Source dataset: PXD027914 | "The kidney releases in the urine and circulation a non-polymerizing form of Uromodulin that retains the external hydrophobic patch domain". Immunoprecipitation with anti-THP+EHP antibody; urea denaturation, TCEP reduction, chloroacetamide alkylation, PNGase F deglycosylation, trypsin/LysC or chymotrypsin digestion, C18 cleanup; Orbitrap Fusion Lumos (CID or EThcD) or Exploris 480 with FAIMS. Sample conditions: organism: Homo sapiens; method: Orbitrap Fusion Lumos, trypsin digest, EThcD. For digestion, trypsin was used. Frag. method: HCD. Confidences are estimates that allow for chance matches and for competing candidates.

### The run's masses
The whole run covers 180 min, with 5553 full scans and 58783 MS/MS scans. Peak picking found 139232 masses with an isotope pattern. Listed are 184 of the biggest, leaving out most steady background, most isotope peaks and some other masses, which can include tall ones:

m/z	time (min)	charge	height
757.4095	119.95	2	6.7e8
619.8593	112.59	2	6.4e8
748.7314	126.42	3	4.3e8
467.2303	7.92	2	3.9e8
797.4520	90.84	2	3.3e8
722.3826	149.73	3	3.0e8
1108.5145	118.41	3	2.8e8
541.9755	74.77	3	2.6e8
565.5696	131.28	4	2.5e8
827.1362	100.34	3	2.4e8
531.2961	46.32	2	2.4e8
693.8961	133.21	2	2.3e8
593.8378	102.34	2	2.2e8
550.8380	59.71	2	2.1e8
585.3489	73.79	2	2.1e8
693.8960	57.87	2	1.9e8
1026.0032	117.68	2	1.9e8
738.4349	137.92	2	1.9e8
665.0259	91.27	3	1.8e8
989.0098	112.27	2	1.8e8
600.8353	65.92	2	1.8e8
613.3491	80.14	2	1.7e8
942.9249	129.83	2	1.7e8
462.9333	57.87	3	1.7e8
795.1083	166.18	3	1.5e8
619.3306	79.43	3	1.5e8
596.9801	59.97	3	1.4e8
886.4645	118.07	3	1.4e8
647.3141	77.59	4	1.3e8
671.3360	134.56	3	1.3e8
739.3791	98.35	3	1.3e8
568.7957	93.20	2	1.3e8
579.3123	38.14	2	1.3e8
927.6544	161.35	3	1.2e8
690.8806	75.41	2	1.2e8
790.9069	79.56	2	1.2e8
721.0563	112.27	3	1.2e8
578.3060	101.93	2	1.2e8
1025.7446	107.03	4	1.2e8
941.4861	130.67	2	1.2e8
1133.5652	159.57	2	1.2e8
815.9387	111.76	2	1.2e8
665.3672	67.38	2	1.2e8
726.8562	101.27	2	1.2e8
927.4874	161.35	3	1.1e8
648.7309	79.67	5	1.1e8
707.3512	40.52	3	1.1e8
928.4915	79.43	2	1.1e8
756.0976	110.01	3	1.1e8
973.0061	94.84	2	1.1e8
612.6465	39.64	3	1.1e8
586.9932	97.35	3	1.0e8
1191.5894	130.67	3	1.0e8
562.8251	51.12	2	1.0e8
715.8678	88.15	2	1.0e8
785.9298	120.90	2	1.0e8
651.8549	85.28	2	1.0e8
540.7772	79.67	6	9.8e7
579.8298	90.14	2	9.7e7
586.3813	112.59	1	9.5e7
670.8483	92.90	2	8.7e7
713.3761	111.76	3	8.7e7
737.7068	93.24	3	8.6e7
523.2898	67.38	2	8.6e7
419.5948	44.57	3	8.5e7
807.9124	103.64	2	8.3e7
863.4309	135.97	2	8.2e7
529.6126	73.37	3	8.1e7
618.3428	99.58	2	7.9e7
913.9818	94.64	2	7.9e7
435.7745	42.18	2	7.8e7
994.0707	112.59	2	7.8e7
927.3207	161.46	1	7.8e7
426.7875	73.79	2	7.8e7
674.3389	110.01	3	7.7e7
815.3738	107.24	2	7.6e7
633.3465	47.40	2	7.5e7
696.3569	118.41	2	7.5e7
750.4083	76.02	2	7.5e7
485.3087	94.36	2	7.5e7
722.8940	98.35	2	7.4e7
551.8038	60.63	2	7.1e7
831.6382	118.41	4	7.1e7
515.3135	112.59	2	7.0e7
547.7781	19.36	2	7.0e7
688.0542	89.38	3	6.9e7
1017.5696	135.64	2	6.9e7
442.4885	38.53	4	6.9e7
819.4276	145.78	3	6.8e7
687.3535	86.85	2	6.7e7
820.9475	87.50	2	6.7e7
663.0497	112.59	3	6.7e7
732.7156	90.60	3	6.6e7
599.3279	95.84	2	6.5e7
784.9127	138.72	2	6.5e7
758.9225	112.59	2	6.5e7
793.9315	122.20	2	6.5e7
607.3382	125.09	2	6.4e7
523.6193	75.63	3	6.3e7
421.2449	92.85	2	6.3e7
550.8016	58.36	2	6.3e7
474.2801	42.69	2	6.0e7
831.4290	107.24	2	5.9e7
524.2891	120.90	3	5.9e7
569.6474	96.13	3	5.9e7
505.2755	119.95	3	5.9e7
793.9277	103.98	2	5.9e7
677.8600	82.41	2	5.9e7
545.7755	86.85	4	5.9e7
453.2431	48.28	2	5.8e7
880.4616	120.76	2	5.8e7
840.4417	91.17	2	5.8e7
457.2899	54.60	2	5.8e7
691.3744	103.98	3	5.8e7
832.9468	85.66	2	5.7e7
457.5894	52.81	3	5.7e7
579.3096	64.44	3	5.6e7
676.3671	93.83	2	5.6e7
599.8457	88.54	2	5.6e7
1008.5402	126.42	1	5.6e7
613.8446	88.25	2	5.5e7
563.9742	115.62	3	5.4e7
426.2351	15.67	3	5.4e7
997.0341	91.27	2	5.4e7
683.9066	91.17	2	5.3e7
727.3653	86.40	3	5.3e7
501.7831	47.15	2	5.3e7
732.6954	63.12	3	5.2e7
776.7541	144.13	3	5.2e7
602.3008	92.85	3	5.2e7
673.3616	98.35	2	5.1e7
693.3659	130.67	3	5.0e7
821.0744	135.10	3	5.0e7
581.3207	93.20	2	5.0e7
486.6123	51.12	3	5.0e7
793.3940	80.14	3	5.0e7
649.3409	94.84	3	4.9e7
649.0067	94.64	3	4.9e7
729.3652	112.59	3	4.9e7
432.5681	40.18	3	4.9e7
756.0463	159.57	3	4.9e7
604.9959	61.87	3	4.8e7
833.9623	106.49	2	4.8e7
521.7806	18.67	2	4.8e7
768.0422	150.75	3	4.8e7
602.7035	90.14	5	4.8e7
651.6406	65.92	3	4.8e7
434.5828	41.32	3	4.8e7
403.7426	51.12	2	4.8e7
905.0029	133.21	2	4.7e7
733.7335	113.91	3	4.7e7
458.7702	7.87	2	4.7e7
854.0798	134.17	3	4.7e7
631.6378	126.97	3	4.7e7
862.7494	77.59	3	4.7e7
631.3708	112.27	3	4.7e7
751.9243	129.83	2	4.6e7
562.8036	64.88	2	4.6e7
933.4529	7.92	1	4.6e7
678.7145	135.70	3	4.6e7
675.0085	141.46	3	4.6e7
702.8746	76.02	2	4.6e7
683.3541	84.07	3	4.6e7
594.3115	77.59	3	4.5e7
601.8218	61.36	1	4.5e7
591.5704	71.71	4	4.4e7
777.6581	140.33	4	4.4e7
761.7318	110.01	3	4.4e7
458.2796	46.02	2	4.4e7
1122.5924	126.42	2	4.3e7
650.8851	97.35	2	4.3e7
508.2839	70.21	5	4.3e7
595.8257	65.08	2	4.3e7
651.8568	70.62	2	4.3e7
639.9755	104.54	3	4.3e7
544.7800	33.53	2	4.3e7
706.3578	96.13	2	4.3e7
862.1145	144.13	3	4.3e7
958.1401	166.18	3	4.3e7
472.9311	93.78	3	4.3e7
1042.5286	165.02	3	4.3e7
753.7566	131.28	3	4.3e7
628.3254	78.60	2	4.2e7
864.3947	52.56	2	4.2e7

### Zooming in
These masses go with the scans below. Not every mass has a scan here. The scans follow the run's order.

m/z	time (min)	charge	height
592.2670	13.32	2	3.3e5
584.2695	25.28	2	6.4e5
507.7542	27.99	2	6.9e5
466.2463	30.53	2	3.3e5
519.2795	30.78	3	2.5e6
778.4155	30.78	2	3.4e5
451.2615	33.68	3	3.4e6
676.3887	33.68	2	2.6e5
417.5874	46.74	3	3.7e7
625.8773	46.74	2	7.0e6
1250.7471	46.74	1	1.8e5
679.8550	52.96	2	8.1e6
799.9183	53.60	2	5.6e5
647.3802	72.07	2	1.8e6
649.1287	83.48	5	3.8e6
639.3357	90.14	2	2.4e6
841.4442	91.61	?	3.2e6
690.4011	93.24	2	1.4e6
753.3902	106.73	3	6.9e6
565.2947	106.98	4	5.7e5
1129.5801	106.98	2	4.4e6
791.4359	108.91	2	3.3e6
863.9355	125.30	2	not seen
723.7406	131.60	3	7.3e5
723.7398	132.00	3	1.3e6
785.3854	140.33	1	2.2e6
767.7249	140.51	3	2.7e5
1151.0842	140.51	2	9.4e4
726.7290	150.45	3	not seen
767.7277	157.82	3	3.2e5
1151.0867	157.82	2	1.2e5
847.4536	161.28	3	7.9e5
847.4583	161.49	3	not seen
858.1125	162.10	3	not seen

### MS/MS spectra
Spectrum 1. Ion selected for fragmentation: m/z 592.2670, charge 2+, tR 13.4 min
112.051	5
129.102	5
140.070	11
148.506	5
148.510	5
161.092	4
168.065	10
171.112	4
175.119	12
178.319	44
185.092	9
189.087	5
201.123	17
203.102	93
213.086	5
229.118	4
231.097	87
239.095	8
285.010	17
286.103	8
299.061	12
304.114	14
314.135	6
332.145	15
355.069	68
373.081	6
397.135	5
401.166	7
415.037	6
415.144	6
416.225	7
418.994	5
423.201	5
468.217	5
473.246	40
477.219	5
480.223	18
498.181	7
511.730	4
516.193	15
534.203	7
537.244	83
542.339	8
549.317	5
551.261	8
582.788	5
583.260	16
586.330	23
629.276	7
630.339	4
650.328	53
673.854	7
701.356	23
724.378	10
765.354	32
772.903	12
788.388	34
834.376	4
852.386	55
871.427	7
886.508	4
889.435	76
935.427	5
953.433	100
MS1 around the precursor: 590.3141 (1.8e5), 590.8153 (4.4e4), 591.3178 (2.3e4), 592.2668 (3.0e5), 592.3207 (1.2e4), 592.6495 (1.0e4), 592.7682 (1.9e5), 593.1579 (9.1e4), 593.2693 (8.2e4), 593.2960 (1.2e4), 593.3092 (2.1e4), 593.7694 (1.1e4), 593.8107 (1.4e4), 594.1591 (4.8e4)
First choice: TETSDLGGTM[+15.9949]R
Estimated probability: 99%
Other contenders: none
Assigned peaks: 161.092 int TS-CO, 171.112 int LG, 175.119 y1, 189.087 int TS, 201.123 int DL-CO, 203.102 a2, 213.086 b2-H2O, 229.118 int DL, 231.097 b2, 286.103 int TSD-H2O, 304.114 int TSD, 314.135 b3-H2O, 332.145 b3, 401.166 b4-H2O, 416.225 y4-CH4SO, 423.201 y3, 468.217 y9-H2O^2, 473.246 y5-CH4SO, 477.219 y9^2, 480.223 y4, 516.193 b5-H2O, 534.203 b5, 537.244 y5, 583.260 parent-H2O^2, 586.330 y6-CH4SO, 629.276 b6-H2O, 650.328 y6, 701.356 y7-CH4SO, 765.354 y7, 788.388 y8-CH4SO, 834.376 y8-H2O, 852.386 y8, 889.435 y9-CH4SO, 935.427 y9-H2O, 953.433 y9

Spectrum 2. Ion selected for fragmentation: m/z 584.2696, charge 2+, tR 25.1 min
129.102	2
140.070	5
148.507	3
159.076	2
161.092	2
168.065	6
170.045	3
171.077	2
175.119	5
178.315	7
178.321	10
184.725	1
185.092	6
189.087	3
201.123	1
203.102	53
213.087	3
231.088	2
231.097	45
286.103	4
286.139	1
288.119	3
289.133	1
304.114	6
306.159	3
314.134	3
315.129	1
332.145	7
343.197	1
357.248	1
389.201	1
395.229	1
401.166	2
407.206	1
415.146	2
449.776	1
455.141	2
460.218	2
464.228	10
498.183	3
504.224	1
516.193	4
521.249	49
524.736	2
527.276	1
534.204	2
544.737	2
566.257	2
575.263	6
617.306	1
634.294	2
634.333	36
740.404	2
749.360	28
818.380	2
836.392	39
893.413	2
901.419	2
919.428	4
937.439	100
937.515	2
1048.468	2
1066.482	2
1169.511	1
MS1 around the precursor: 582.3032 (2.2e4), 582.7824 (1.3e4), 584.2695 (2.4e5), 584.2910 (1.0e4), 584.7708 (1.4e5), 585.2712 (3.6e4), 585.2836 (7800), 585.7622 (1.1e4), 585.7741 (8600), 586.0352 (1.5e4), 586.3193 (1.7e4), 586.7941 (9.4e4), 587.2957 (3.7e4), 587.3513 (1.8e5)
Relative to scan 1, this peptide measures about 15.99 Da lighter. Recurring here: scan 1's b2, b3, b5 and y1. Shifted by that mass: that scan's y3 to 407.206, y4 to 464.228, y5 to 521.249, y6 to 634.333, y7 to 749.360.
First choice: TETSDLGGTMR
Estimated probability: 99%
Other contenders: none
Assigned peaks: 159.076 int GT, 161.092 int TS-CO, 171.077 int TS-H2O, 175.119 y1, 189.087 int TS, 203.102 a2, 213.087 b2-H2O, 231.097 b2, 286.103 int TSD-H2O, 286.139 int DLG, 289.133 y2-NH3, 304.114 int TSD, 306.159 y2, 314.134 b3-H2O, 332.145 b3, 401.166 b4-H2O, 407.206 y3, 460.218 y9-H2O^2, 464.228 y4, 504.224 y5-NH3, 516.193 b5-H2O, 521.249 y5, 524.736 y10-H2O^2, 534.204 b5, 575.263 parent-H2O^2, 617.306 y6-NH3, 634.333 y6, 749.360 y7, 818.380 y8-H2O, 836.392 y8, 919.428 y9-H2O, 937.439 y9, 1048.468 y10-H2O, 1066.482 y10

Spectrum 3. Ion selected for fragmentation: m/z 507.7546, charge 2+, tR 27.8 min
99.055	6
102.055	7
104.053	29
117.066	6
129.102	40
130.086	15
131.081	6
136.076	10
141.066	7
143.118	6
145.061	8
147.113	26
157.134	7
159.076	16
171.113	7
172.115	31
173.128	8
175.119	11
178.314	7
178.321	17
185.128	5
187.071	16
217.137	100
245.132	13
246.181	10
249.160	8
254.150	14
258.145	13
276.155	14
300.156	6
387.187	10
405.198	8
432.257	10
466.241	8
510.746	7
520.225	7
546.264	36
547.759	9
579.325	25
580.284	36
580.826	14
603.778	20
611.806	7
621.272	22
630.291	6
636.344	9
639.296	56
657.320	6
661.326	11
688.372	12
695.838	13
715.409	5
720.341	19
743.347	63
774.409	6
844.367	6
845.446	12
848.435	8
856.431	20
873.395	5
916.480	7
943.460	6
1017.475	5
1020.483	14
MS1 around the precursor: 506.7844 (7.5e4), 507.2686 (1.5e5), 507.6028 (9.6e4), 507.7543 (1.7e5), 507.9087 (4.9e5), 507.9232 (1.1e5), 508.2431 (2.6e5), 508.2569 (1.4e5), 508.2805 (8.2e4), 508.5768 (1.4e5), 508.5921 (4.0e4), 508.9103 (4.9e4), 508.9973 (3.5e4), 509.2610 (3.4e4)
First choice: ASLYNYQR
Estimated probability: 99%
Other contenders: none
Assigned peaks: 131.081 a2, 136.076 Y immonium, 141.066 b2-H2O, 159.076 b2, 175.119 y1, 254.150 b3-H2O, 466.241 y3, 580.284 y4, 743.347 y5, 856.431 y6, 943.460 y7
Probable co-eluting peptide: GELKDGDEVFKER [z=3] - 187.071 b2, 300.156 b3, 432.257 y3, 579.325 y4, 844.367 b8

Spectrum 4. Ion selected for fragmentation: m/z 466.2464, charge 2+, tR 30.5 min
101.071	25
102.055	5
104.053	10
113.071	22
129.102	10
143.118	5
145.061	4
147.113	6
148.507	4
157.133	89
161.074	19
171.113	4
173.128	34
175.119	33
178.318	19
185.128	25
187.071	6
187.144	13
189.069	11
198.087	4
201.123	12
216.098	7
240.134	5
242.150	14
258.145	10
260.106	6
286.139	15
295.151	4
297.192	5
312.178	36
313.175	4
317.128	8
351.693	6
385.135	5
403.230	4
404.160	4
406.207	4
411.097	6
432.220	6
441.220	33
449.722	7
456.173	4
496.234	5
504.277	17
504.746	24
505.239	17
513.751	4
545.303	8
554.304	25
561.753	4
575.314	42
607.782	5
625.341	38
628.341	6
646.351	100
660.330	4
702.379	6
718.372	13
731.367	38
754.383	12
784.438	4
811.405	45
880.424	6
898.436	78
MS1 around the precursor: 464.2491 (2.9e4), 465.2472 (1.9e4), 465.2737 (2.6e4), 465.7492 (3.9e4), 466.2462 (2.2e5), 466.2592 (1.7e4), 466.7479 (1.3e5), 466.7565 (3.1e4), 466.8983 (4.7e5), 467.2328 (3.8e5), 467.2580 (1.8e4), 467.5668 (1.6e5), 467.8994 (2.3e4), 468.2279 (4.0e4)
First choice: DGIAATVER
Estimated probability: 99%
Other contenders: none
Assigned peaks: 102.055 E immonium, 145.061 a2, 175.119 y1, 258.145 a3, 286.139 b3, 403.230 y3, 504.277 y4, 575.314 y5, 646.351 y6
Probable co-eluting peptide: ALGMQSGEAIEHR [z=3] - 185.128 b2, 242.150 b3, 312.178 y2, 441.220 y3, 554.304 y4, 625.341 y5, 754.383 y6, 811.405 y7, 898.436 y8

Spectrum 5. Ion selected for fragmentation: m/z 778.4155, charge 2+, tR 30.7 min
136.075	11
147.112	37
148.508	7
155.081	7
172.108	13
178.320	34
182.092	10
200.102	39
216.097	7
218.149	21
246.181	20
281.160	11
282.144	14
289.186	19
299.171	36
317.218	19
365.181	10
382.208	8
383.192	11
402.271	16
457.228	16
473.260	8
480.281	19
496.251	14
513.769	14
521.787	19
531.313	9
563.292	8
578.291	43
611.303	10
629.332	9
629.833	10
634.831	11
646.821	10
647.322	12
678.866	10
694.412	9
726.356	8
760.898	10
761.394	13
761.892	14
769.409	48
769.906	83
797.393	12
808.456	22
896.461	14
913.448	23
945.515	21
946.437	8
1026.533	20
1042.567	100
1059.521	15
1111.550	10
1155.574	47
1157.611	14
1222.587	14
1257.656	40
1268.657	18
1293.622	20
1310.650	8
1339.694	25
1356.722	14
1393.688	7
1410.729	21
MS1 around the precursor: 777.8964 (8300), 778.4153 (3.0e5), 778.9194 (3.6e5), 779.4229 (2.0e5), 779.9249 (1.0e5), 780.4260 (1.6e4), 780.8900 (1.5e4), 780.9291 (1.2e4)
First choice: QAVTNPHNTLYAVK
Estimated probability: 99%
Other contenders: none
Assigned peaks: 136.075 Y immonium, 147.112 y1, 172.108 a2, 182.092 b2-H2O, 200.102 b2, 216.097 int TN, 246.181 y2, 281.160 b3-H2O, 282.144 b3-NH3, 299.171 b3, 317.218 y3, 382.208 b4-H2O, 383.192 b4-NH3, 473.260 y8^2, 480.281 y4, 496.251 b5-H2O, 521.787 y9^2, 563.292 int PHNTL, 629.332 y11^2, 629.833 y11^2 M+1, 646.821 b12-H2O^2, 647.322 b12-H2O^2 M+1, 678.866 y12^2, 694.412 y6, 726.356 int PHNTLY, 769.409 parent-H2O^2, 769.906 parent-NH3^2, 808.456 y7, 945.515 y8, 946.437 b9-NH3, 1042.567 y9, 1059.521 b10-NH3, 1222.587 b11-NH3, 1257.656 y11, 1293.622 b12-NH3, 1310.650 b12, 1339.694 y12-NH3, 1356.722 y12, 1410.729 y13-NH3
Probable co-eluting peptide: TGRNPSTGAAIEIAAK [z=2] - 218.149 y2, 289.186 y3, 402.271 y4, 531.313 y5, 913.448 b10, 1026.533 b11, 1155.574 b12, 1268.657 b13

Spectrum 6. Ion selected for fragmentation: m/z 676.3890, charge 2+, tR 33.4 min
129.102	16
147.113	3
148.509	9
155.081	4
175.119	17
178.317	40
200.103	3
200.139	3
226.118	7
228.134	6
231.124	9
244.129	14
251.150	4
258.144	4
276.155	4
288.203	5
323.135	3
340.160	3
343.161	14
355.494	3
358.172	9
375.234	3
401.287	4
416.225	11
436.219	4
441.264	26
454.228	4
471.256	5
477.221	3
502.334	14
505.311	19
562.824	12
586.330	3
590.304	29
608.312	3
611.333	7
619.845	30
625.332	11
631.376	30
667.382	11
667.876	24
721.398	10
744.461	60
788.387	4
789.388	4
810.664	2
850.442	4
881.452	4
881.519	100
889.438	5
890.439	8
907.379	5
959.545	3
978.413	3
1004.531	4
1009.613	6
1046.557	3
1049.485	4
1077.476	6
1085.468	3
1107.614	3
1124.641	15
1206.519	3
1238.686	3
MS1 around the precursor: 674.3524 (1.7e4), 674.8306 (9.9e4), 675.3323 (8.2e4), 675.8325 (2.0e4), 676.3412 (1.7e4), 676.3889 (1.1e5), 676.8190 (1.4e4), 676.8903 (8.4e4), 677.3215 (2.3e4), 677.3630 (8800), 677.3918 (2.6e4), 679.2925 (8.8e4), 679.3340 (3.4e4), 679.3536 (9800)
First choice: INDKHIETILR
Estimated probability: 99%
Other contenders: none
Assigned peaks: 175.119 y1, 200.139 a2, 228.134 b2, 244.129 int DK, 251.150 int HI, 288.203 y2, 343.161 b3, 358.172 int NDK, 401.287 y3, 441.264 y7^2, 454.228 b4-NH3, 471.256 b4, 502.334 y4, 505.311 y8^2, 562.824 y9^2, 590.304 b5-H2O, 608.312 b5, 611.333 y10-NH3^2, 619.845 y10^2, 631.376 y5, 667.382 parent-H2O^2, 667.876 parent-NH3^2, 721.398 b6, 744.461 y6, 850.442 b7, 881.519 y7, 1009.613 y8, 1046.557 b9-H2O, 1107.614 y9-NH3, 1124.641 y9, 1238.686 y10
Probable co-eluting peptide: AQM[+15.9949]LTDSAVPGSR [z=2] - 200.103 b2, 416.225 y4, 586.330 y6, 788.387 y8, 889.438 y9

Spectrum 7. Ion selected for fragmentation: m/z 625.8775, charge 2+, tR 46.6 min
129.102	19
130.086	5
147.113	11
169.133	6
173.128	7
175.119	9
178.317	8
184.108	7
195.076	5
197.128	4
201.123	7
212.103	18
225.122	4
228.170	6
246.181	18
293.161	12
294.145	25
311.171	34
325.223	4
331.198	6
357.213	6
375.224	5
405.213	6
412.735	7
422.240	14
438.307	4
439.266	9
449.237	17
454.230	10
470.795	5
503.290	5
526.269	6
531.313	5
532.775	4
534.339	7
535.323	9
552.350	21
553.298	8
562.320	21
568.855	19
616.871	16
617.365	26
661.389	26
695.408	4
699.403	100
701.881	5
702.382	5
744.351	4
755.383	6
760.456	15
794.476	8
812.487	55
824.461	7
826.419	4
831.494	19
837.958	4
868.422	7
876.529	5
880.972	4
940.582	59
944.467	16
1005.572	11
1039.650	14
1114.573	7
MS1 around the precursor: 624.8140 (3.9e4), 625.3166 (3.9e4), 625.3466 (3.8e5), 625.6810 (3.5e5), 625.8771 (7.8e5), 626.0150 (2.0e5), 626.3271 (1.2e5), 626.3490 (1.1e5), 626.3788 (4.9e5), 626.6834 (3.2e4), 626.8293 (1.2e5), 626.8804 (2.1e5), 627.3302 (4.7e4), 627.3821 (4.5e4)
First choice: NPVKLPAGVEVK
Estimated probability: 99%
Other contenders: none
Assigned peaks: 129.102 y1-H2O, 130.086 y1-NH3, 147.113 y1, 169.133 int PV-CO, 184.108 a2, 195.076 b2-NH3, 197.128 int PV, 212.103 b2, 228.170 y2-H2O, 246.181 y2, 293.161 b3-H2O, 294.145 b3-NH3, 311.171 b3, 325.223 int PVK, 357.213 y3-H2O, 375.224 y3, 422.240 b4-NH3, 438.307 int PVKL, 439.266 b4, 454.230 int PAGVE, 470.795 y9^2, 503.290 b10^2, 531.313 y5, 534.339 b5-H2O, 535.323 b5-NH3, 552.350 b5, 553.298 int PAGVEV, 568.855 y11^2, 616.871 parent-H2O^2, 617.365 parent-NH3^2, 699.403 y7, 794.476 y8-H2O, 812.487 y8, 876.529 b9, 940.582 y9, 1005.572 b10, 1039.650 y10

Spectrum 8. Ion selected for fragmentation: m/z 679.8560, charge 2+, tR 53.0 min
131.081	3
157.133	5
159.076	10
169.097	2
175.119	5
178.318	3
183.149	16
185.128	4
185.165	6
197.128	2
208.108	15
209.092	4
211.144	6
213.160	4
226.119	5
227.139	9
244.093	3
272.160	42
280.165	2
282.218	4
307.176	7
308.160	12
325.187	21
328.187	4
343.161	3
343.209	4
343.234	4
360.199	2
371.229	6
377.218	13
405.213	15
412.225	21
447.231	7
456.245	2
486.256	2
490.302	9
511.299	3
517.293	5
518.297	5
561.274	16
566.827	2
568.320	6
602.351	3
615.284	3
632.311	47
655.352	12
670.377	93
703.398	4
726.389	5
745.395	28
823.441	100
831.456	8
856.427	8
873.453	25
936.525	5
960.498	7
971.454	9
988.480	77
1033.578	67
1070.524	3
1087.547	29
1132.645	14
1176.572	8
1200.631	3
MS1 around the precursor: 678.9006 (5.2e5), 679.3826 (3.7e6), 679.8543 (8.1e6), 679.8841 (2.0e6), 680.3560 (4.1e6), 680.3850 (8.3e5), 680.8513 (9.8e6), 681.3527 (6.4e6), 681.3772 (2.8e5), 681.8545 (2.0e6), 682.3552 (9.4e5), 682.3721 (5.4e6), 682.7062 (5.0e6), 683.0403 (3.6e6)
First choice: SALVDQLANSNAR
Estimated probability: 99%
Other contenders: none
Assigned peaks: 131.081 a2, 159.076 b2, 175.119 y1, 272.160 b3, 328.187 int LVD, 343.161 int VDQ, 343.234 a4, 360.199 y3, 371.229 b4, 447.231 y4, 456.245 int LVDQ, 486.256 b5, 561.274 y5, 615.284 y6-NH3, 632.311 y6, 745.395 y7, 856.427 y8-NH3, 873.453 y8, 971.454 y9-NH3, 988.480 y9, 1070.524 y10-NH3, 1087.547 y10, 1200.631 y11
Probable co-eluting peptide: QPVPLPASGPAPAR [z=2] - 226.119 b2, 325.187 b3, 343.209 y3, 511.299 y5, 568.320 y6, 655.352 y7, 726.389 y8, 823.441 y9, 936.525 y10, 1033.578 y11, 1132.645 y12

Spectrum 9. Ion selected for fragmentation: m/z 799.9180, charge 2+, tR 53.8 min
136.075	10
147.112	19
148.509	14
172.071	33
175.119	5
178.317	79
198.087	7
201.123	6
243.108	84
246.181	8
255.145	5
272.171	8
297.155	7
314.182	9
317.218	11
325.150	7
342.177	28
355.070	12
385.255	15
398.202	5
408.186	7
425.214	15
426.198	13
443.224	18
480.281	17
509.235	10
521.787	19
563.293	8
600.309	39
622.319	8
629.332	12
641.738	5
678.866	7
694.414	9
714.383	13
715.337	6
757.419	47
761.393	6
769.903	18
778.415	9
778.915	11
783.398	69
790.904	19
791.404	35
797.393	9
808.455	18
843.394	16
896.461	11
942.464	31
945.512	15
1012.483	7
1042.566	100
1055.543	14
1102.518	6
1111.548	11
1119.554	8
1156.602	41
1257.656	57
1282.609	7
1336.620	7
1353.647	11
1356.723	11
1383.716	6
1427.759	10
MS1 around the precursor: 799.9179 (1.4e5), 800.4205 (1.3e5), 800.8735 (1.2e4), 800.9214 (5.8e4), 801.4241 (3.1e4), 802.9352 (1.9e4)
Compared with scan 5, the neutral mass is about 43.01 Da heavier. Recurring here: that scan's y7, y8, y9, y9^2, y11, y11^2, y12 and y12^2. Moved by the same mass: that scan's b2 to 243.108, b3 to 342.177, b12 to 1353.647.
First choice: [+43.0058]-QAVTNPHNTLYAVK
Estimated probability: 85%
Other contenders: none
Assigned peaks: 136.075 Y immonium, 147.112 y1, 172.071 b1, 201.123 int VT, 243.108 b2, 246.181 y2, 314.182 a3, 317.218 y3, 325.150 b3-NH3, 342.177 b3, 425.214 b4-H2O, 426.198 b4-NH3, 443.224 b4, 480.281 y4, 521.787 y9^2, 563.293 int PHNTL, 629.332 y11^2, 678.866 y12^2, 694.414 y6, 714.383 y13^2, 790.904 parent-H2O^2, 791.404 parent-NH3^2, 808.455 y7, 945.512 y8, 1042.566 y9, 1102.518 b10-NH3, 1119.554 b10, 1156.602 y10, 1257.656 y11, 1282.609 b11, 1336.620 b12-NH3, 1353.647 b12, 1356.723 y12, 1427.759 y13

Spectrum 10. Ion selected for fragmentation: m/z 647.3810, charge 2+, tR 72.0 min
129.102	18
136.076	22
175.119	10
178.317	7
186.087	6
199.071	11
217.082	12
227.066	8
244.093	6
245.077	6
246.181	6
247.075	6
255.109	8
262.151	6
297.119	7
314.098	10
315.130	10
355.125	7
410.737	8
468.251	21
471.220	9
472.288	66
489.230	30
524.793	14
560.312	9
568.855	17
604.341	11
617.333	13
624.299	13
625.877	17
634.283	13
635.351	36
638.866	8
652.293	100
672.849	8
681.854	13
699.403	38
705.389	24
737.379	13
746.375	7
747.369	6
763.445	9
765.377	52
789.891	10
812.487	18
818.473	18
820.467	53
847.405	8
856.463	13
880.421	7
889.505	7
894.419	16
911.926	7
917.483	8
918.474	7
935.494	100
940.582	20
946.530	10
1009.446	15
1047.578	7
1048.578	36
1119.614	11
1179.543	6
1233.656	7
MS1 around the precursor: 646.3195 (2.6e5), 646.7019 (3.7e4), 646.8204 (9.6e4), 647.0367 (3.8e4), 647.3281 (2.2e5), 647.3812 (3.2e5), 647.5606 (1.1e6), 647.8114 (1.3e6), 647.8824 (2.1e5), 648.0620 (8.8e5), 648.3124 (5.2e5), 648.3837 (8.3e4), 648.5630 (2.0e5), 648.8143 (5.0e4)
Relative to scan 7, the neutral mass is about 43.01 Da heavier. Shared peaks include that scan's y2, y7, y8, y9 and y11^2. Shifted by that mass, divided by the ion's charge: scan 7's b2 to 255.109, b10 to 1048.578, b10^2 to 524.793.
First choice: [+43.0058]-NPVKLPAGVEVK
Estimated probability: 85%
Other contenders: none
Assigned peaks: 129.102 y1-H2O, 246.181 y2, 255.109 b2, 410.737 b8^2, 524.793 b10^2, 568.855 y11^2, 638.866 parent-NH3^2, 699.403 y7, 763.445 b7, 812.487 y8, 820.467 b8, 940.582 y9, 1048.578 b10

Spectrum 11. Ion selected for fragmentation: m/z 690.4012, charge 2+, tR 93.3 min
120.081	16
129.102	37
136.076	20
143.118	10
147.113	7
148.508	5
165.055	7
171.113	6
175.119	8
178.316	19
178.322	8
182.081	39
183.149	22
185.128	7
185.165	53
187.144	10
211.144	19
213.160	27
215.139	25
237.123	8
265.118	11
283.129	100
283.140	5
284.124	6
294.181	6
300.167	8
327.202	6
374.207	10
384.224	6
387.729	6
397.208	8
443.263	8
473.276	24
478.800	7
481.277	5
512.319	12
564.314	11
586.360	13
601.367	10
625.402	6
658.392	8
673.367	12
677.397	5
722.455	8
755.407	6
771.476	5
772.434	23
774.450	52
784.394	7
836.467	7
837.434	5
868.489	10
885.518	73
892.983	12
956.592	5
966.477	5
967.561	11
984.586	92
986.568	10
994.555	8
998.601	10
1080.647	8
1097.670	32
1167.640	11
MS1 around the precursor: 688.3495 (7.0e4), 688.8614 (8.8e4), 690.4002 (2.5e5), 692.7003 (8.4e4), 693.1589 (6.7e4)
First choice: VLNGKPLYVITY
Estimated probability: 99%
Other contenders: none
Assigned peaks: 136.076 Y immonium, 182.081 y1, 183.149 int PL-CO, 185.165 a2, 187.144 int IT-CO, 211.144 int PL, 213.160 b2, 215.139 int IT, 265.118 y2-H2O, 283.129 y2, 300.167 int NGK, 327.202 b3, 374.207 int PLY, 384.224 b4, 443.263 b8^2, 473.276 int PLYV, 512.319 b5, 586.360 int PLYVI, 722.455 b7, 868.489 y7, 885.518 b8, 956.592 a9, 967.561 b9-NH3, 984.586 b9, 1080.647 b10-NH3, 1097.670 b10, 1167.640 y10

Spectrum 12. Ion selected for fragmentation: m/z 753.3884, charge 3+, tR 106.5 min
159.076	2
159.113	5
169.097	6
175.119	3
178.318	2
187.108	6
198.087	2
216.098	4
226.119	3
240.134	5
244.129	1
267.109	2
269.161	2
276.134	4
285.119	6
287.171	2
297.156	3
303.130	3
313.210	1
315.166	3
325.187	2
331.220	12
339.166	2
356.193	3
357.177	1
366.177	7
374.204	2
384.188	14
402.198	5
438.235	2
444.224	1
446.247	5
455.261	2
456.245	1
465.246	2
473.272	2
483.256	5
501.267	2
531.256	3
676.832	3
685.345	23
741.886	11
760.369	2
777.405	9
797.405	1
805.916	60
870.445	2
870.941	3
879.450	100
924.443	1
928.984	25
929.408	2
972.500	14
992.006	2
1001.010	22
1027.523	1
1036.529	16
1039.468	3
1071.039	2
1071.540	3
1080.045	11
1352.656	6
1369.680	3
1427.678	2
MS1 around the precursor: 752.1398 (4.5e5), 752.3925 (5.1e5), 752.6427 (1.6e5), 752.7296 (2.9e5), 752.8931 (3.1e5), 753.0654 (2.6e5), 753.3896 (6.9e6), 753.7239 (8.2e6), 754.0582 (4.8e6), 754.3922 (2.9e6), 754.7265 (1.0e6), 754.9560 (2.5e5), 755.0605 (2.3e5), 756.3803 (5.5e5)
First choice: VSAGSVFGALPLNVGEQADDRR
Estimated probability: 99%
Other contenders: none
Assigned peaks: 159.076 int SA, 159.113 a2, 169.097 b2-H2O, 175.119 y1, 187.108 b2, 198.087 int SAG-H2O, 216.098 int SAG, 226.119 int GSV-H2O, 240.134 b3-H2O, 244.129 int GSV, 276.134 int FGA, 287.171 a4, 297.156 b4-H2O, 303.130 int SAGS, 313.210 y2-H2O, 315.166 b4, 325.187 int PLN, 331.220 y2, 374.204 a5, 384.188 b5-H2O, 402.198 b5, 446.247 y3, 473.272 a6, 483.256 b6-H2O, 501.267 b6, 676.832 y12-NH3^2, 685.345 y12^2, 741.886 y13^2, 760.369 y6, 777.405 y14^2, 797.405 y15-NH3^2, 805.916 y15^2, 870.445 y16-H2O^2, 870.941 y16-NH3^2, 879.450 y16^2, 928.984 y17^2, 929.408 y8-NH3, 972.500 y18^2, 992.006 y19-H2O^2, 1001.010 y19^2, 1027.523 y20-H2O^2, 1036.529 y20^2, 1071.039 y21-H2O^2, 1071.540 y21-NH3^2, 1080.045 y21^2, 1352.656 y12-NH3, 1369.680 y12

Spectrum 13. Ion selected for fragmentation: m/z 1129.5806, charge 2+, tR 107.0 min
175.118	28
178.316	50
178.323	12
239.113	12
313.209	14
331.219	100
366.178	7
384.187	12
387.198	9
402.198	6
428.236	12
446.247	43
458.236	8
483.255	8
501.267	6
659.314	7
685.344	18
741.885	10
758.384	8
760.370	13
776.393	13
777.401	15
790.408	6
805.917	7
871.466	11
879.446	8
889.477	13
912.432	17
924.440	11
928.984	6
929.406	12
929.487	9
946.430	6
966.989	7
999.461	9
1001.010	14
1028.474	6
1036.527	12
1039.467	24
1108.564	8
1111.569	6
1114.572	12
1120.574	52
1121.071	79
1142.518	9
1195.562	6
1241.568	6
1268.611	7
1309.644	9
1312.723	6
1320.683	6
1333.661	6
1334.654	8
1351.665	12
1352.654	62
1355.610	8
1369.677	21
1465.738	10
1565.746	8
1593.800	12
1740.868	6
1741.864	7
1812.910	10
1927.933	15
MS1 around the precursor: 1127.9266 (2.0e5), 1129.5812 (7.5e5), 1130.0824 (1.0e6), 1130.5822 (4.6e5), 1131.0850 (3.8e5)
The same neutral mass as scan 12, at another charge. The peaks in common include that scan's y12^2, y13^2, y14^2, y15^2, y16^2, y17^2, y19^2 and y20^2.
First choice: VSAGSVFGALPLNVGEQADDRR
Estimated probability: 99%
Other contenders: none
Assigned peaks: 175.118 y1, 313.209 y2-H2O, 331.219 y2, 384.187 b5-H2O, 402.198 b5, 428.236 y3-H2O, 446.247 y3, 483.255 b6-H2O, 501.267 b6, 685.344 y12^2, 741.885 y13^2, 758.384 b9-H2O, 760.370 y6, 776.393 b9, 777.401 y14^2, 805.917 y15^2, 871.466 b10-H2O, 879.446 y16^2, 889.477 b10, 928.984 y17^2, 929.406 y8-NH3, 929.487 y17^2 M+1, 946.430 y8, 1001.010 y19^2, 1028.474 y9-NH3, 1036.527 y20^2, 1120.574 parent-H2O^2, 1121.071 parent-NH3^2, 1142.518 y10-NH3, 1312.723 b14, 1351.665 y12-H2O, 1352.654 y12-NH3, 1369.677 y12, 1465.738 y13-NH3, 1593.800 y15-NH3, 1740.868 y16-NH3, 1741.864 y16-NH3 M+1, 1812.910 b19, 1927.933 b20

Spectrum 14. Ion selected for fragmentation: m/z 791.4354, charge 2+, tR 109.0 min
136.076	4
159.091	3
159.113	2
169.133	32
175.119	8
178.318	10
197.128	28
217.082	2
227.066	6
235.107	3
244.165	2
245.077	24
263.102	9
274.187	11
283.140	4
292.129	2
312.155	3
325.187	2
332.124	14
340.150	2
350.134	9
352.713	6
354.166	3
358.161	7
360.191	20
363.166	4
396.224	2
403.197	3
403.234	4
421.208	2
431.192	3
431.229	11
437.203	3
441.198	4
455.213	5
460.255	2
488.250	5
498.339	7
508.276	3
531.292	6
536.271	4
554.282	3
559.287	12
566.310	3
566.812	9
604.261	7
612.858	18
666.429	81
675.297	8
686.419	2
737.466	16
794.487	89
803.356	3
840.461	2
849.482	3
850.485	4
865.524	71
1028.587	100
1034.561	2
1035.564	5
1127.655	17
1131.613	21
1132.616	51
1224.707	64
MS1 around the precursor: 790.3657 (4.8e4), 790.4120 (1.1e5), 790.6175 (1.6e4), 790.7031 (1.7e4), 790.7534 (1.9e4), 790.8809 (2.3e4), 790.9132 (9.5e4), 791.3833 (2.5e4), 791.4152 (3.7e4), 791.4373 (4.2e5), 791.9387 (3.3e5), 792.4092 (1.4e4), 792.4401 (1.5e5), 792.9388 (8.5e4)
First choice: EDIPVYAGAPAPLLR
Estimated probability: 99%
Other contenders: none
Assigned peaks: 136.076 Y immonium, 169.133 int PV-CO, 175.119 y1, 197.128 int PV, 217.082 a2, 227.066 b2-H2O, 235.107 int YA, 245.077 b2, 292.129 int YAG, 340.150 b3-H2O, 358.161 b3, 360.191 int PVY, 363.166 int YAGA, 431.229 int PVYA, 437.203 b4-H2O, 455.213 b4, 488.250 int PVYAG, 498.339 y4, 536.271 b5-H2O, 554.282 b5, 559.287 int PVYAGA, 612.858 y12^2, 666.429 y6, 737.466 y7, 794.487 y8, 865.524 y9, 1028.587 y10, 1127.655 y11, 1224.707 y12
Probable co-eluting peptide: FDSVPGQYALLDVR [z=2] - 263.102 b2, 274.187 y2, 350.134 b3, 686.419 y6, 849.482 y7, 1034.561 y9, 1131.613 y10

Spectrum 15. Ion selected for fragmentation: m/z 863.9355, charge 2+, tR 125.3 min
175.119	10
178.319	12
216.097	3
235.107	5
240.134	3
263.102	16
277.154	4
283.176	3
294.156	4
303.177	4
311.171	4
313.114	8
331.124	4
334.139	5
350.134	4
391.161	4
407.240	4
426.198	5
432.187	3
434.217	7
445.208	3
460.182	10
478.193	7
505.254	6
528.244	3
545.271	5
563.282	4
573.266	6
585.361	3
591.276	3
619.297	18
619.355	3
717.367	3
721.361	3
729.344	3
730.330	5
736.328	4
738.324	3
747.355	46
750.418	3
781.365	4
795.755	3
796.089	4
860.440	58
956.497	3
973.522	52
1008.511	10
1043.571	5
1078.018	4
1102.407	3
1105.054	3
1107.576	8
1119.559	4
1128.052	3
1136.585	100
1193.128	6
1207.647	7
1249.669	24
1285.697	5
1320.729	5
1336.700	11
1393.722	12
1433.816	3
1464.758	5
First choice: FDAGSIYLIQNAMQR
Estimated probability: 99%
Other contenders: none
Assigned peaks: 175.119 y1, 216.097 int AGS, 235.107 a2, 263.102 b2, 277.154 int IY, 303.177 y2, 331.124 int DAGS, 334.139 b3, 391.161 b4, 434.217 y3, 460.182 b5-H2O, 478.193 b5, 505.254 y4, 563.282 a6, 573.266 b6-H2O, 591.276 b6, 619.297 y5, 730.330 y6-NH3, 736.328 b7-H2O, 747.355 y6, 860.440 y7, 956.497 y8-NH3, 973.522 y8, 1119.559 y9-NH3, 1136.585 y9, 1249.669 y10, 1336.700 y11, 1393.722 y12, 1464.758 y13

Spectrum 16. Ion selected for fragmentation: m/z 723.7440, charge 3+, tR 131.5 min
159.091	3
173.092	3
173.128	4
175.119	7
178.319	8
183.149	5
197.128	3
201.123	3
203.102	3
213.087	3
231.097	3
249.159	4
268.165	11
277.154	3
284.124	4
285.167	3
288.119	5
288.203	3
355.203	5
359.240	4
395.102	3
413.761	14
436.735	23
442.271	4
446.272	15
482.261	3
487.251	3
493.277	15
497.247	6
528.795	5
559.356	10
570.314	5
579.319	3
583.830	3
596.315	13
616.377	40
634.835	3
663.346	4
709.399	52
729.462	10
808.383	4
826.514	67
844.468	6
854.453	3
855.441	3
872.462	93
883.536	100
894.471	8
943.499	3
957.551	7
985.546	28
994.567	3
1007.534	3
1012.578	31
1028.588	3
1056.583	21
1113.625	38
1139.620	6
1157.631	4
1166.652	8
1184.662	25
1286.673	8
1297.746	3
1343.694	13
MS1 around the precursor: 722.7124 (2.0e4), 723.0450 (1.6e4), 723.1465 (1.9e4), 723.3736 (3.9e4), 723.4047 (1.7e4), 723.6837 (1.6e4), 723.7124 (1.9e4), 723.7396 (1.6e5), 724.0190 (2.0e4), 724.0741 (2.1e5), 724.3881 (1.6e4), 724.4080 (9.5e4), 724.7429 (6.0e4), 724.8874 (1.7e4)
First choice: QRPDVLYIATEGPLGLSALR
Estimated probability: 80%
Other contenders: QRPDVIYIATEGPLGLSALR (10%)
Assigned peaks (first sequence): 173.092 int AT, 173.128 int LS-CO, 175.119 y1, 201.123 int LS, 203.102 int TE-CO, 213.087 int PD, 231.097 int TE, 249.159 int LY-CO, 268.165 int GPL, 277.154 int LY, 284.124 int EGP, 285.167 b2, 288.119 int TEG, 288.203 y2, 355.203 b6^2, 359.240 y3, 413.761 y8^2, 436.735 b7^2, 442.271 y9^2, 446.272 y4, 493.277 b8^2, 497.247 b4, 528.795 b9^2, 559.356 y5, 570.314 b10-H2O^2, 579.319 b10^2, 583.830 y12-H2O^2, 596.315 b5, 616.377 y6, 634.835 b11-H2O^2, 663.346 b12-H2O^2, 709.399 b6, 729.462 y7, 826.514 y8, 844.468 a7, 854.453 b7-H2O, 855.441 b7-NH3, 872.462 b7, 883.536 y9, 957.551 a8, 985.546 b8, 994.567 y10-H2O, 1012.578 y10, 1028.588 a9, 1056.583 b9, 1113.625 y11, 1139.620 b10-H2O, 1157.631 b10, 1166.652 y12-H2O, 1184.662 y12, 1286.673 b11, 1297.746 y13, 1343.694 b12

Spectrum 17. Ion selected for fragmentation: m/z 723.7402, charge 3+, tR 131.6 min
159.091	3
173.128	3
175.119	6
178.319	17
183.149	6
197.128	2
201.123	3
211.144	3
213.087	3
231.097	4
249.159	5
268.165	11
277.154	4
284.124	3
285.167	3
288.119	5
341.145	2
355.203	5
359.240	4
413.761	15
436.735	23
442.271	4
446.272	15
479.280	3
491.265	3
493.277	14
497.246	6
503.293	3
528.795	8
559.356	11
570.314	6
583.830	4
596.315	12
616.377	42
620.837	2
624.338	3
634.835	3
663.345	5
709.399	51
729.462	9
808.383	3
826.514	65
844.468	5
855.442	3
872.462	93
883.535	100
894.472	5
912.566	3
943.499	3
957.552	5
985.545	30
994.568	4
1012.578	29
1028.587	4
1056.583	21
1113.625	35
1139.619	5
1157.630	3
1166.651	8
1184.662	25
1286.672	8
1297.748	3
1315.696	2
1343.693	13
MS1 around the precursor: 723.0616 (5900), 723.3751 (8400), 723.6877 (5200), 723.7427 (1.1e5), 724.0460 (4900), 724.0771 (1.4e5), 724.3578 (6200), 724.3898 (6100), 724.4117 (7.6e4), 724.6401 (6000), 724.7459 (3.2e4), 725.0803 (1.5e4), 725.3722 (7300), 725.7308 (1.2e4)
First choice: QRPDVLYIATEGPLGLSALR
Estimated probability: 85%
Other contenders: QRPDVIYIATEGPLGLSALR (10%)
Assigned peaks (first sequence): 173.128 int LS-CO, 175.119 y1, 183.149 int PL-CO, 201.123 int LS, 211.144 int PL, 213.087 int PD, 231.097 int TE, 249.159 int LY-CO, 268.165 int GPL, 277.154 int LY, 284.124 int EGP, 285.167 b2, 288.119 int TEG, 355.203 b6^2, 359.240 y3, 413.761 y8^2, 436.735 b7^2, 442.271 y9^2, 446.272 y4, 493.277 b8^2, 497.246 b4, 528.795 b9^2, 559.356 y5, 570.314 b10-H2O^2, 583.830 y12-H2O^2, 596.315 b5, 616.377 y6, 634.835 b11-H2O^2, 663.345 b12-H2O^2, 709.399 b6, 729.462 y7, 826.514 y8, 844.468 a7, 855.442 b7-NH3, 872.462 b7, 883.535 y9, 957.552 a8, 985.545 b8, 994.568 y10-H2O, 1012.578 y10, 1028.587 a9, 1056.583 b9, 1113.625 y11, 1139.619 b10-H2O, 1157.630 b10, 1166.651 y12-H2O, 1184.662 y12, 1286.672 b11, 1297.748 y13, 1315.696 a12, 1343.693 b12

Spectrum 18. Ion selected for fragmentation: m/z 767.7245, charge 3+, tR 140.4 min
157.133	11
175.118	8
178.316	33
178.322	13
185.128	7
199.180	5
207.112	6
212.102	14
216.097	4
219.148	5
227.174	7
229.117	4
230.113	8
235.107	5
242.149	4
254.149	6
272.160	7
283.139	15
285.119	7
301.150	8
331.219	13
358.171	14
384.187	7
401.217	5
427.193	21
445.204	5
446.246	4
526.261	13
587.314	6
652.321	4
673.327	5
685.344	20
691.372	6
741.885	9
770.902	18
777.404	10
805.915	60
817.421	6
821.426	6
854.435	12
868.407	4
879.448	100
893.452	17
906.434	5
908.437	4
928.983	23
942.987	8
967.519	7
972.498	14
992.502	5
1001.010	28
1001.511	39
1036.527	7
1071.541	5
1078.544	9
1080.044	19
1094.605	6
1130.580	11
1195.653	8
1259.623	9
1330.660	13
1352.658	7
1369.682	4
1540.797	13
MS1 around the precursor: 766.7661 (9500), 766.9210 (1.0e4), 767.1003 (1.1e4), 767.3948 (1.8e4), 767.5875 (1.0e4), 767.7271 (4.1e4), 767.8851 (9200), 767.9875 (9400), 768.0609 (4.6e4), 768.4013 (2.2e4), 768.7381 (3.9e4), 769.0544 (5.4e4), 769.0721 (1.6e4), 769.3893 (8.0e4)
Compared with scan 13, the neutral mass is about 43.01 Da heavier. Recurring here: scan 13's y12^2, y13^2, y14^2, y15^2, y16^2, y17^2, y19^2 and y20^2. Moved by the same mass: that scan's b5 to 445.204.
First choice: [+43.0058]-VSAGSVFGALPLNVGEQADDRR
Estimated probability: 90%
Other contenders: none
Assigned peaks: 157.133 int AL-CO, 175.118 y1, 185.128 int AL, 212.102 b2-H2O, 216.097 int SAG, 230.113 b2, 242.149 int GAL, 283.139 b3-H2O, 301.150 b3, 331.219 y2, 358.171 b4, 427.193 b5-H2O, 445.204 b5, 446.246 y3, 526.261 b6-H2O, 673.327 b7-H2O, 685.344 y12^2, 741.885 y13^2, 777.404 y14^2, 805.915 y15^2, 879.448 y16^2, 928.983 y17^2, 972.498 y18^2, 992.502 y19-NH3^2, 1001.010 y19^2, 1001.511 y19^2 M+1, 1036.527 y20^2, 1080.044 y21^2, 1352.658 y12-NH3, 1369.682 y12

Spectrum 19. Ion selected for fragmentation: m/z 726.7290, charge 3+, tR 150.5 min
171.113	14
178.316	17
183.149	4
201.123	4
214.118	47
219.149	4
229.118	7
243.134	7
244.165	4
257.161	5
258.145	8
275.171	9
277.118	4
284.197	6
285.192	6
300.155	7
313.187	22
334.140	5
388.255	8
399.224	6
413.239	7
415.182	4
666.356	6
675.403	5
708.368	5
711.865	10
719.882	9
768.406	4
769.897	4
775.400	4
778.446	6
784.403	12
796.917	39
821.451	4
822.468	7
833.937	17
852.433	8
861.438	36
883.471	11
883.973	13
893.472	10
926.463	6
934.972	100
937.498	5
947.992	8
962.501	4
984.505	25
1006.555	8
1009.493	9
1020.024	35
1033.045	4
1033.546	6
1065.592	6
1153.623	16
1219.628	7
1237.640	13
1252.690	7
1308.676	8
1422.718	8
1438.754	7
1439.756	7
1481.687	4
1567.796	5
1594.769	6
First choice: LGLEVVEGEVFIDKLDQFK
Estimated probability: 80%
Other contenders: LGLEVVEGEVFIDKLDFQK (20%)
Assigned peaks (first sequence): 171.113 b2, 284.197 b3, 300.155 int GLE, 399.224 int GLEV, 413.239 b4, 415.182 int VEGE, 719.882 y12^2, 775.400 y13-H2O^2, 778.446 y6, 784.403 y13^2, 821.451 b15^2, 833.937 y14^2, 883.471 y15^2, 883.973 y15^2 M+1, 893.472 y7, 947.992 y16^2, 1006.555 y8, 1033.045 y18^2, 1033.546 y18^2 M+1, 1153.623 y9, 1252.690 y10, 1438.754 y12, 1439.756 y12 M+1, 1567.796 y13

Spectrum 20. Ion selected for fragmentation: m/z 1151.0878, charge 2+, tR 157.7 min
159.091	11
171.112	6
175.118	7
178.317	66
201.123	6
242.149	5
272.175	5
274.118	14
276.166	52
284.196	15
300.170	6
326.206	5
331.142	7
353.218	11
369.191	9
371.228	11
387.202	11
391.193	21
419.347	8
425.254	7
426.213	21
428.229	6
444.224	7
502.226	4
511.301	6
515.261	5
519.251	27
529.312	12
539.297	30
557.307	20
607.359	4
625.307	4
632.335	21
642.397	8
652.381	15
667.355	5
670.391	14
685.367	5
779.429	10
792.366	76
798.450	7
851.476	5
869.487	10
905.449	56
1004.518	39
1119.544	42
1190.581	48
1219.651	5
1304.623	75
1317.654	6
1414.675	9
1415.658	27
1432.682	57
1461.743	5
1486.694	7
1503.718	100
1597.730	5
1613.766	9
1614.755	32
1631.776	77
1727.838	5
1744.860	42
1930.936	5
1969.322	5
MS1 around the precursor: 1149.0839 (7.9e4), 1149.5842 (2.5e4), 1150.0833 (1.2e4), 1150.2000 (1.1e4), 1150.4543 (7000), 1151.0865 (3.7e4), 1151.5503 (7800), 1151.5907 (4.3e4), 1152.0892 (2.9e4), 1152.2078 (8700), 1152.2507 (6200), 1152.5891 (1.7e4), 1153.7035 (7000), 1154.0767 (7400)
First choice: GLLSWLQAQNADVIC[+57.0215]LQDTR
Estimated probability: 99%
Other contenders: none
Assigned peaks: 159.091 W immonium, 171.112 b2, 175.118 y1, 201.123 int LS, 242.149 int LQ, 272.175 int WL-CO, 274.118 int SW, 276.166 y2, 284.196 b3, 300.170 int WL, 353.218 b4-H2O, 369.191 int LSW-H2O, 371.228 b4, 387.202 int LSW, 391.193 y3, 428.229 int WLQ, 502.226 y4-NH3, 515.261 int SWLQ, 519.251 y4, 529.312 a5, 539.297 b5-H2O, 557.307 b5, 632.335 y5, 642.397 a6, 652.381 b6-H2O, 670.391 b6, 792.366 y6, 798.450 b7, 851.476 b8-H2O, 869.487 b8, 905.449 y7, 1004.518 y8, 1119.544 y9, 1190.581 y10, 1304.623 y11, 1414.675 y12-H2O, 1415.658 y12-NH3, 1432.682 y12, 1486.694 y13-NH3, 1503.718 y13, 1613.766 y14-H2O, 1614.755 y14-NH3, 1631.776 y14, 1727.838 y15-NH3, 1744.860 y15, 1930.936 y16

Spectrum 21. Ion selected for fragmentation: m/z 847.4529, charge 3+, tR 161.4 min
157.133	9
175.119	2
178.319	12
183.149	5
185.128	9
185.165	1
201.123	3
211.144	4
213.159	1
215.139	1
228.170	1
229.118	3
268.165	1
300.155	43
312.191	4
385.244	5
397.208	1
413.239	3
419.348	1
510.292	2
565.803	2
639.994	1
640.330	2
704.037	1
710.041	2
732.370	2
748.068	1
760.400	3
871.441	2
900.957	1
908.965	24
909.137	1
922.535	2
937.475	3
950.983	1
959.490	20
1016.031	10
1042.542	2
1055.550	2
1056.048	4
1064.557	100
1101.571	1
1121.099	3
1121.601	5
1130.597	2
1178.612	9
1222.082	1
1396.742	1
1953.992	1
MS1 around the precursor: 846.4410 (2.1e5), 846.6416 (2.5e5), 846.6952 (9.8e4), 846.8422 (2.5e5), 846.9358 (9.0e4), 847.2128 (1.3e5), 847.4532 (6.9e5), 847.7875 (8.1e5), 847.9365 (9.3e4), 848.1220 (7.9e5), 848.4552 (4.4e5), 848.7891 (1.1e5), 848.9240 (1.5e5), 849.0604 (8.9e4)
First choice: ALDLPITPAEFLEIREPLMSER
Estimated probability: 90%
Other contenders: none
Assigned peaks: 157.133 a2, 175.119 y1, 183.149 int LP-CO, 185.128 b2, 201.123 int LD-CO, 211.144 int LP, 215.139 int IT, 229.118 int LD, 300.155 b3, 312.191 int PIT, 385.244 a4, 413.239 b4, 510.292 b5, 565.803 y9^2, 732.370 y6, 760.400 y12^2, 908.965 y15^2, 950.983 y16-NH3^2, 959.490 y16^2, 1016.031 y17^2, 1055.550 y18-H2O^2, 1056.048 y18-NH3^2, 1064.557 y18^2, 1121.099 y19^2, 1121.601 y19^2 M+1, 1130.597 y9, 1178.612 y20^2

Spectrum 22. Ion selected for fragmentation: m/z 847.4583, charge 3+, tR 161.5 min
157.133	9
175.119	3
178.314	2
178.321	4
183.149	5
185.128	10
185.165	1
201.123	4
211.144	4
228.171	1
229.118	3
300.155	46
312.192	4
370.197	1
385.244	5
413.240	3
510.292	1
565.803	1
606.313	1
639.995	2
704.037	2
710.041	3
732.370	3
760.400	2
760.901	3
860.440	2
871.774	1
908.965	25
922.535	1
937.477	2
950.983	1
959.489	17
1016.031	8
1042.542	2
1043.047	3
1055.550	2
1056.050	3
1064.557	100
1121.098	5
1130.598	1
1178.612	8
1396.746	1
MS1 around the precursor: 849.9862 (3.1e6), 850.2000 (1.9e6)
Same precursor as scan 21 and at about the same time. Shared peaks include scan 21's y9^2, y12^2, y15^2, y16^2, y17^2, y18^2, y19^2 and y20^2.
First choice: ALDLPITPAEFLEIREPLMSER
Estimated probability: 90%
Other contenders: none
Assigned peaks: 157.133 a2, 175.119 y1, 183.149 int LP-CO, 185.128 b2, 201.123 int LD-CO, 211.144 int LP, 229.118 int LD, 300.155 b3, 312.192 int PIT, 385.244 a4, 413.240 b4, 510.292 b5, 565.803 y9^2, 732.370 y6, 760.400 y12^2, 760.901 y12^2 M+1, 860.440 y14^2, 908.965 y15^2, 950.983 y16-NH3^2, 959.489 y16^2, 1016.031 y17^2, 1055.550 y18-H2O^2, 1056.050 y18-NH3^2, 1064.557 y18^2, 1121.098 y19^2, 1130.598 y9, 1178.612 y20^2

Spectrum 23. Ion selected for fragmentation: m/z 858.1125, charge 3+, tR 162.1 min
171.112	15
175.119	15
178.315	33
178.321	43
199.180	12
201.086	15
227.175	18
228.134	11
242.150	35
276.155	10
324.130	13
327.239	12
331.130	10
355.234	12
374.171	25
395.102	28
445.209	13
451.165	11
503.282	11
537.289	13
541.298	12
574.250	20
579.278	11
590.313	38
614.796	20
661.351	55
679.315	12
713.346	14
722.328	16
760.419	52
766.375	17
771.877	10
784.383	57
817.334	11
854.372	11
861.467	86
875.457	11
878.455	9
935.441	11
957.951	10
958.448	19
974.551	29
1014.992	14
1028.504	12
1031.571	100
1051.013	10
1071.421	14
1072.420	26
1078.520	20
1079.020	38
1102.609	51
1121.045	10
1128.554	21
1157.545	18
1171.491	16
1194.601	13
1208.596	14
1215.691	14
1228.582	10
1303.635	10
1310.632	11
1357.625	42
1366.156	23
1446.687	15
First choice: VAAVDAEGAPFEAELAGLTVASNLEK
Estimated probability: 99%
Other contenders: none
Assigned peaks: 171.112 b2, 201.086 int AE, 228.134 int NL, 242.150 b3, 276.155 y2, 355.234 int LAGL, 374.171 int PFE, 445.209 int APFE, 503.282 y4, 574.250 int PFEAE, 590.313 y5, 661.351 y6, 713.346 b8, 760.419 y7, 766.375 b9-H2O, 784.383 b9, 861.467 y8, 974.551 y9, 1028.504 b11, 1031.571 y10, 1102.609 y11, 1157.545 b12, 1215.691 y12, 1228.582 b13, 1357.625 b14

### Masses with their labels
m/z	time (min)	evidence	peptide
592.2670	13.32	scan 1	TETSDLGGTM[+15.9949]R
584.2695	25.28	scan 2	TETSDLGGTMR
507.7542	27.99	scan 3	ASLYNYQR
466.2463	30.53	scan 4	DGIAATVER
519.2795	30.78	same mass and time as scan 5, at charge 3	QAVTNPHNTLYAVK
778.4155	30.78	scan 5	QAVTNPHNTLYAVK
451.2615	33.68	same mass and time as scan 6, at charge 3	INDKHIETILR
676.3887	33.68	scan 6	INDKHIETILR
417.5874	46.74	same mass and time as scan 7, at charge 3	NPVKLPAGVEVK
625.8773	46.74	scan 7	NPVKLPAGVEVK
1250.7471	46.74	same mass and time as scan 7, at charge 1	NPVKLPAGVEVK
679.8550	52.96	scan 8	SALVDQLANSNAR
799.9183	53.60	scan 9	[+43.0058]-QAVTNPHNTLYAVK
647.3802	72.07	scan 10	[+43.0058]-NPVKLPAGVEVK
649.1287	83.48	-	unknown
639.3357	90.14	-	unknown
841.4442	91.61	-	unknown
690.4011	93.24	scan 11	VLNGKPLYVITY
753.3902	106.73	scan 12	VSAGSVFGALPLNVGEQADDRR
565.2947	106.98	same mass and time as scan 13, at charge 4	VSAGSVFGALPLNVGEQADDRR
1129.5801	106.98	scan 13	VSAGSVFGALPLNVGEQADDRR
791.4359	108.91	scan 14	EDIPVYAGAPAPLLR
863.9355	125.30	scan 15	FDAGSIYLIQNAMQR
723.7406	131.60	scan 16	QRPDVLYIATEGPLGLSALR (I or L uncertain)
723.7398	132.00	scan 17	QRPDVLYIATEGPLGLSALR
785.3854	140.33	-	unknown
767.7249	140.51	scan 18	[+43.0058]-VSAGSVFGALPLNVGEQADDRR
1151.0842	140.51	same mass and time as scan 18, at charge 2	[+43.0058]-VSAGSVFGALPLNVGEQADDRR
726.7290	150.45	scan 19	LGLEVVEGEVFIDKLDQFK (uncertain)
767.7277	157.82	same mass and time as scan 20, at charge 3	GLLSWLQAQNADVIC[+57.0215]LQDTR
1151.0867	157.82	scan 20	GLLSWLQAQNADVIC[+57.0215]LQDTR
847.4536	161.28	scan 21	ALDLPITPAEFLEIREPLMSER
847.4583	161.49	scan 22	ALDLPITPAEFLEIREPLMSER
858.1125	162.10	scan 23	VAAVDAEGAPFEAELAGLTVASNLEK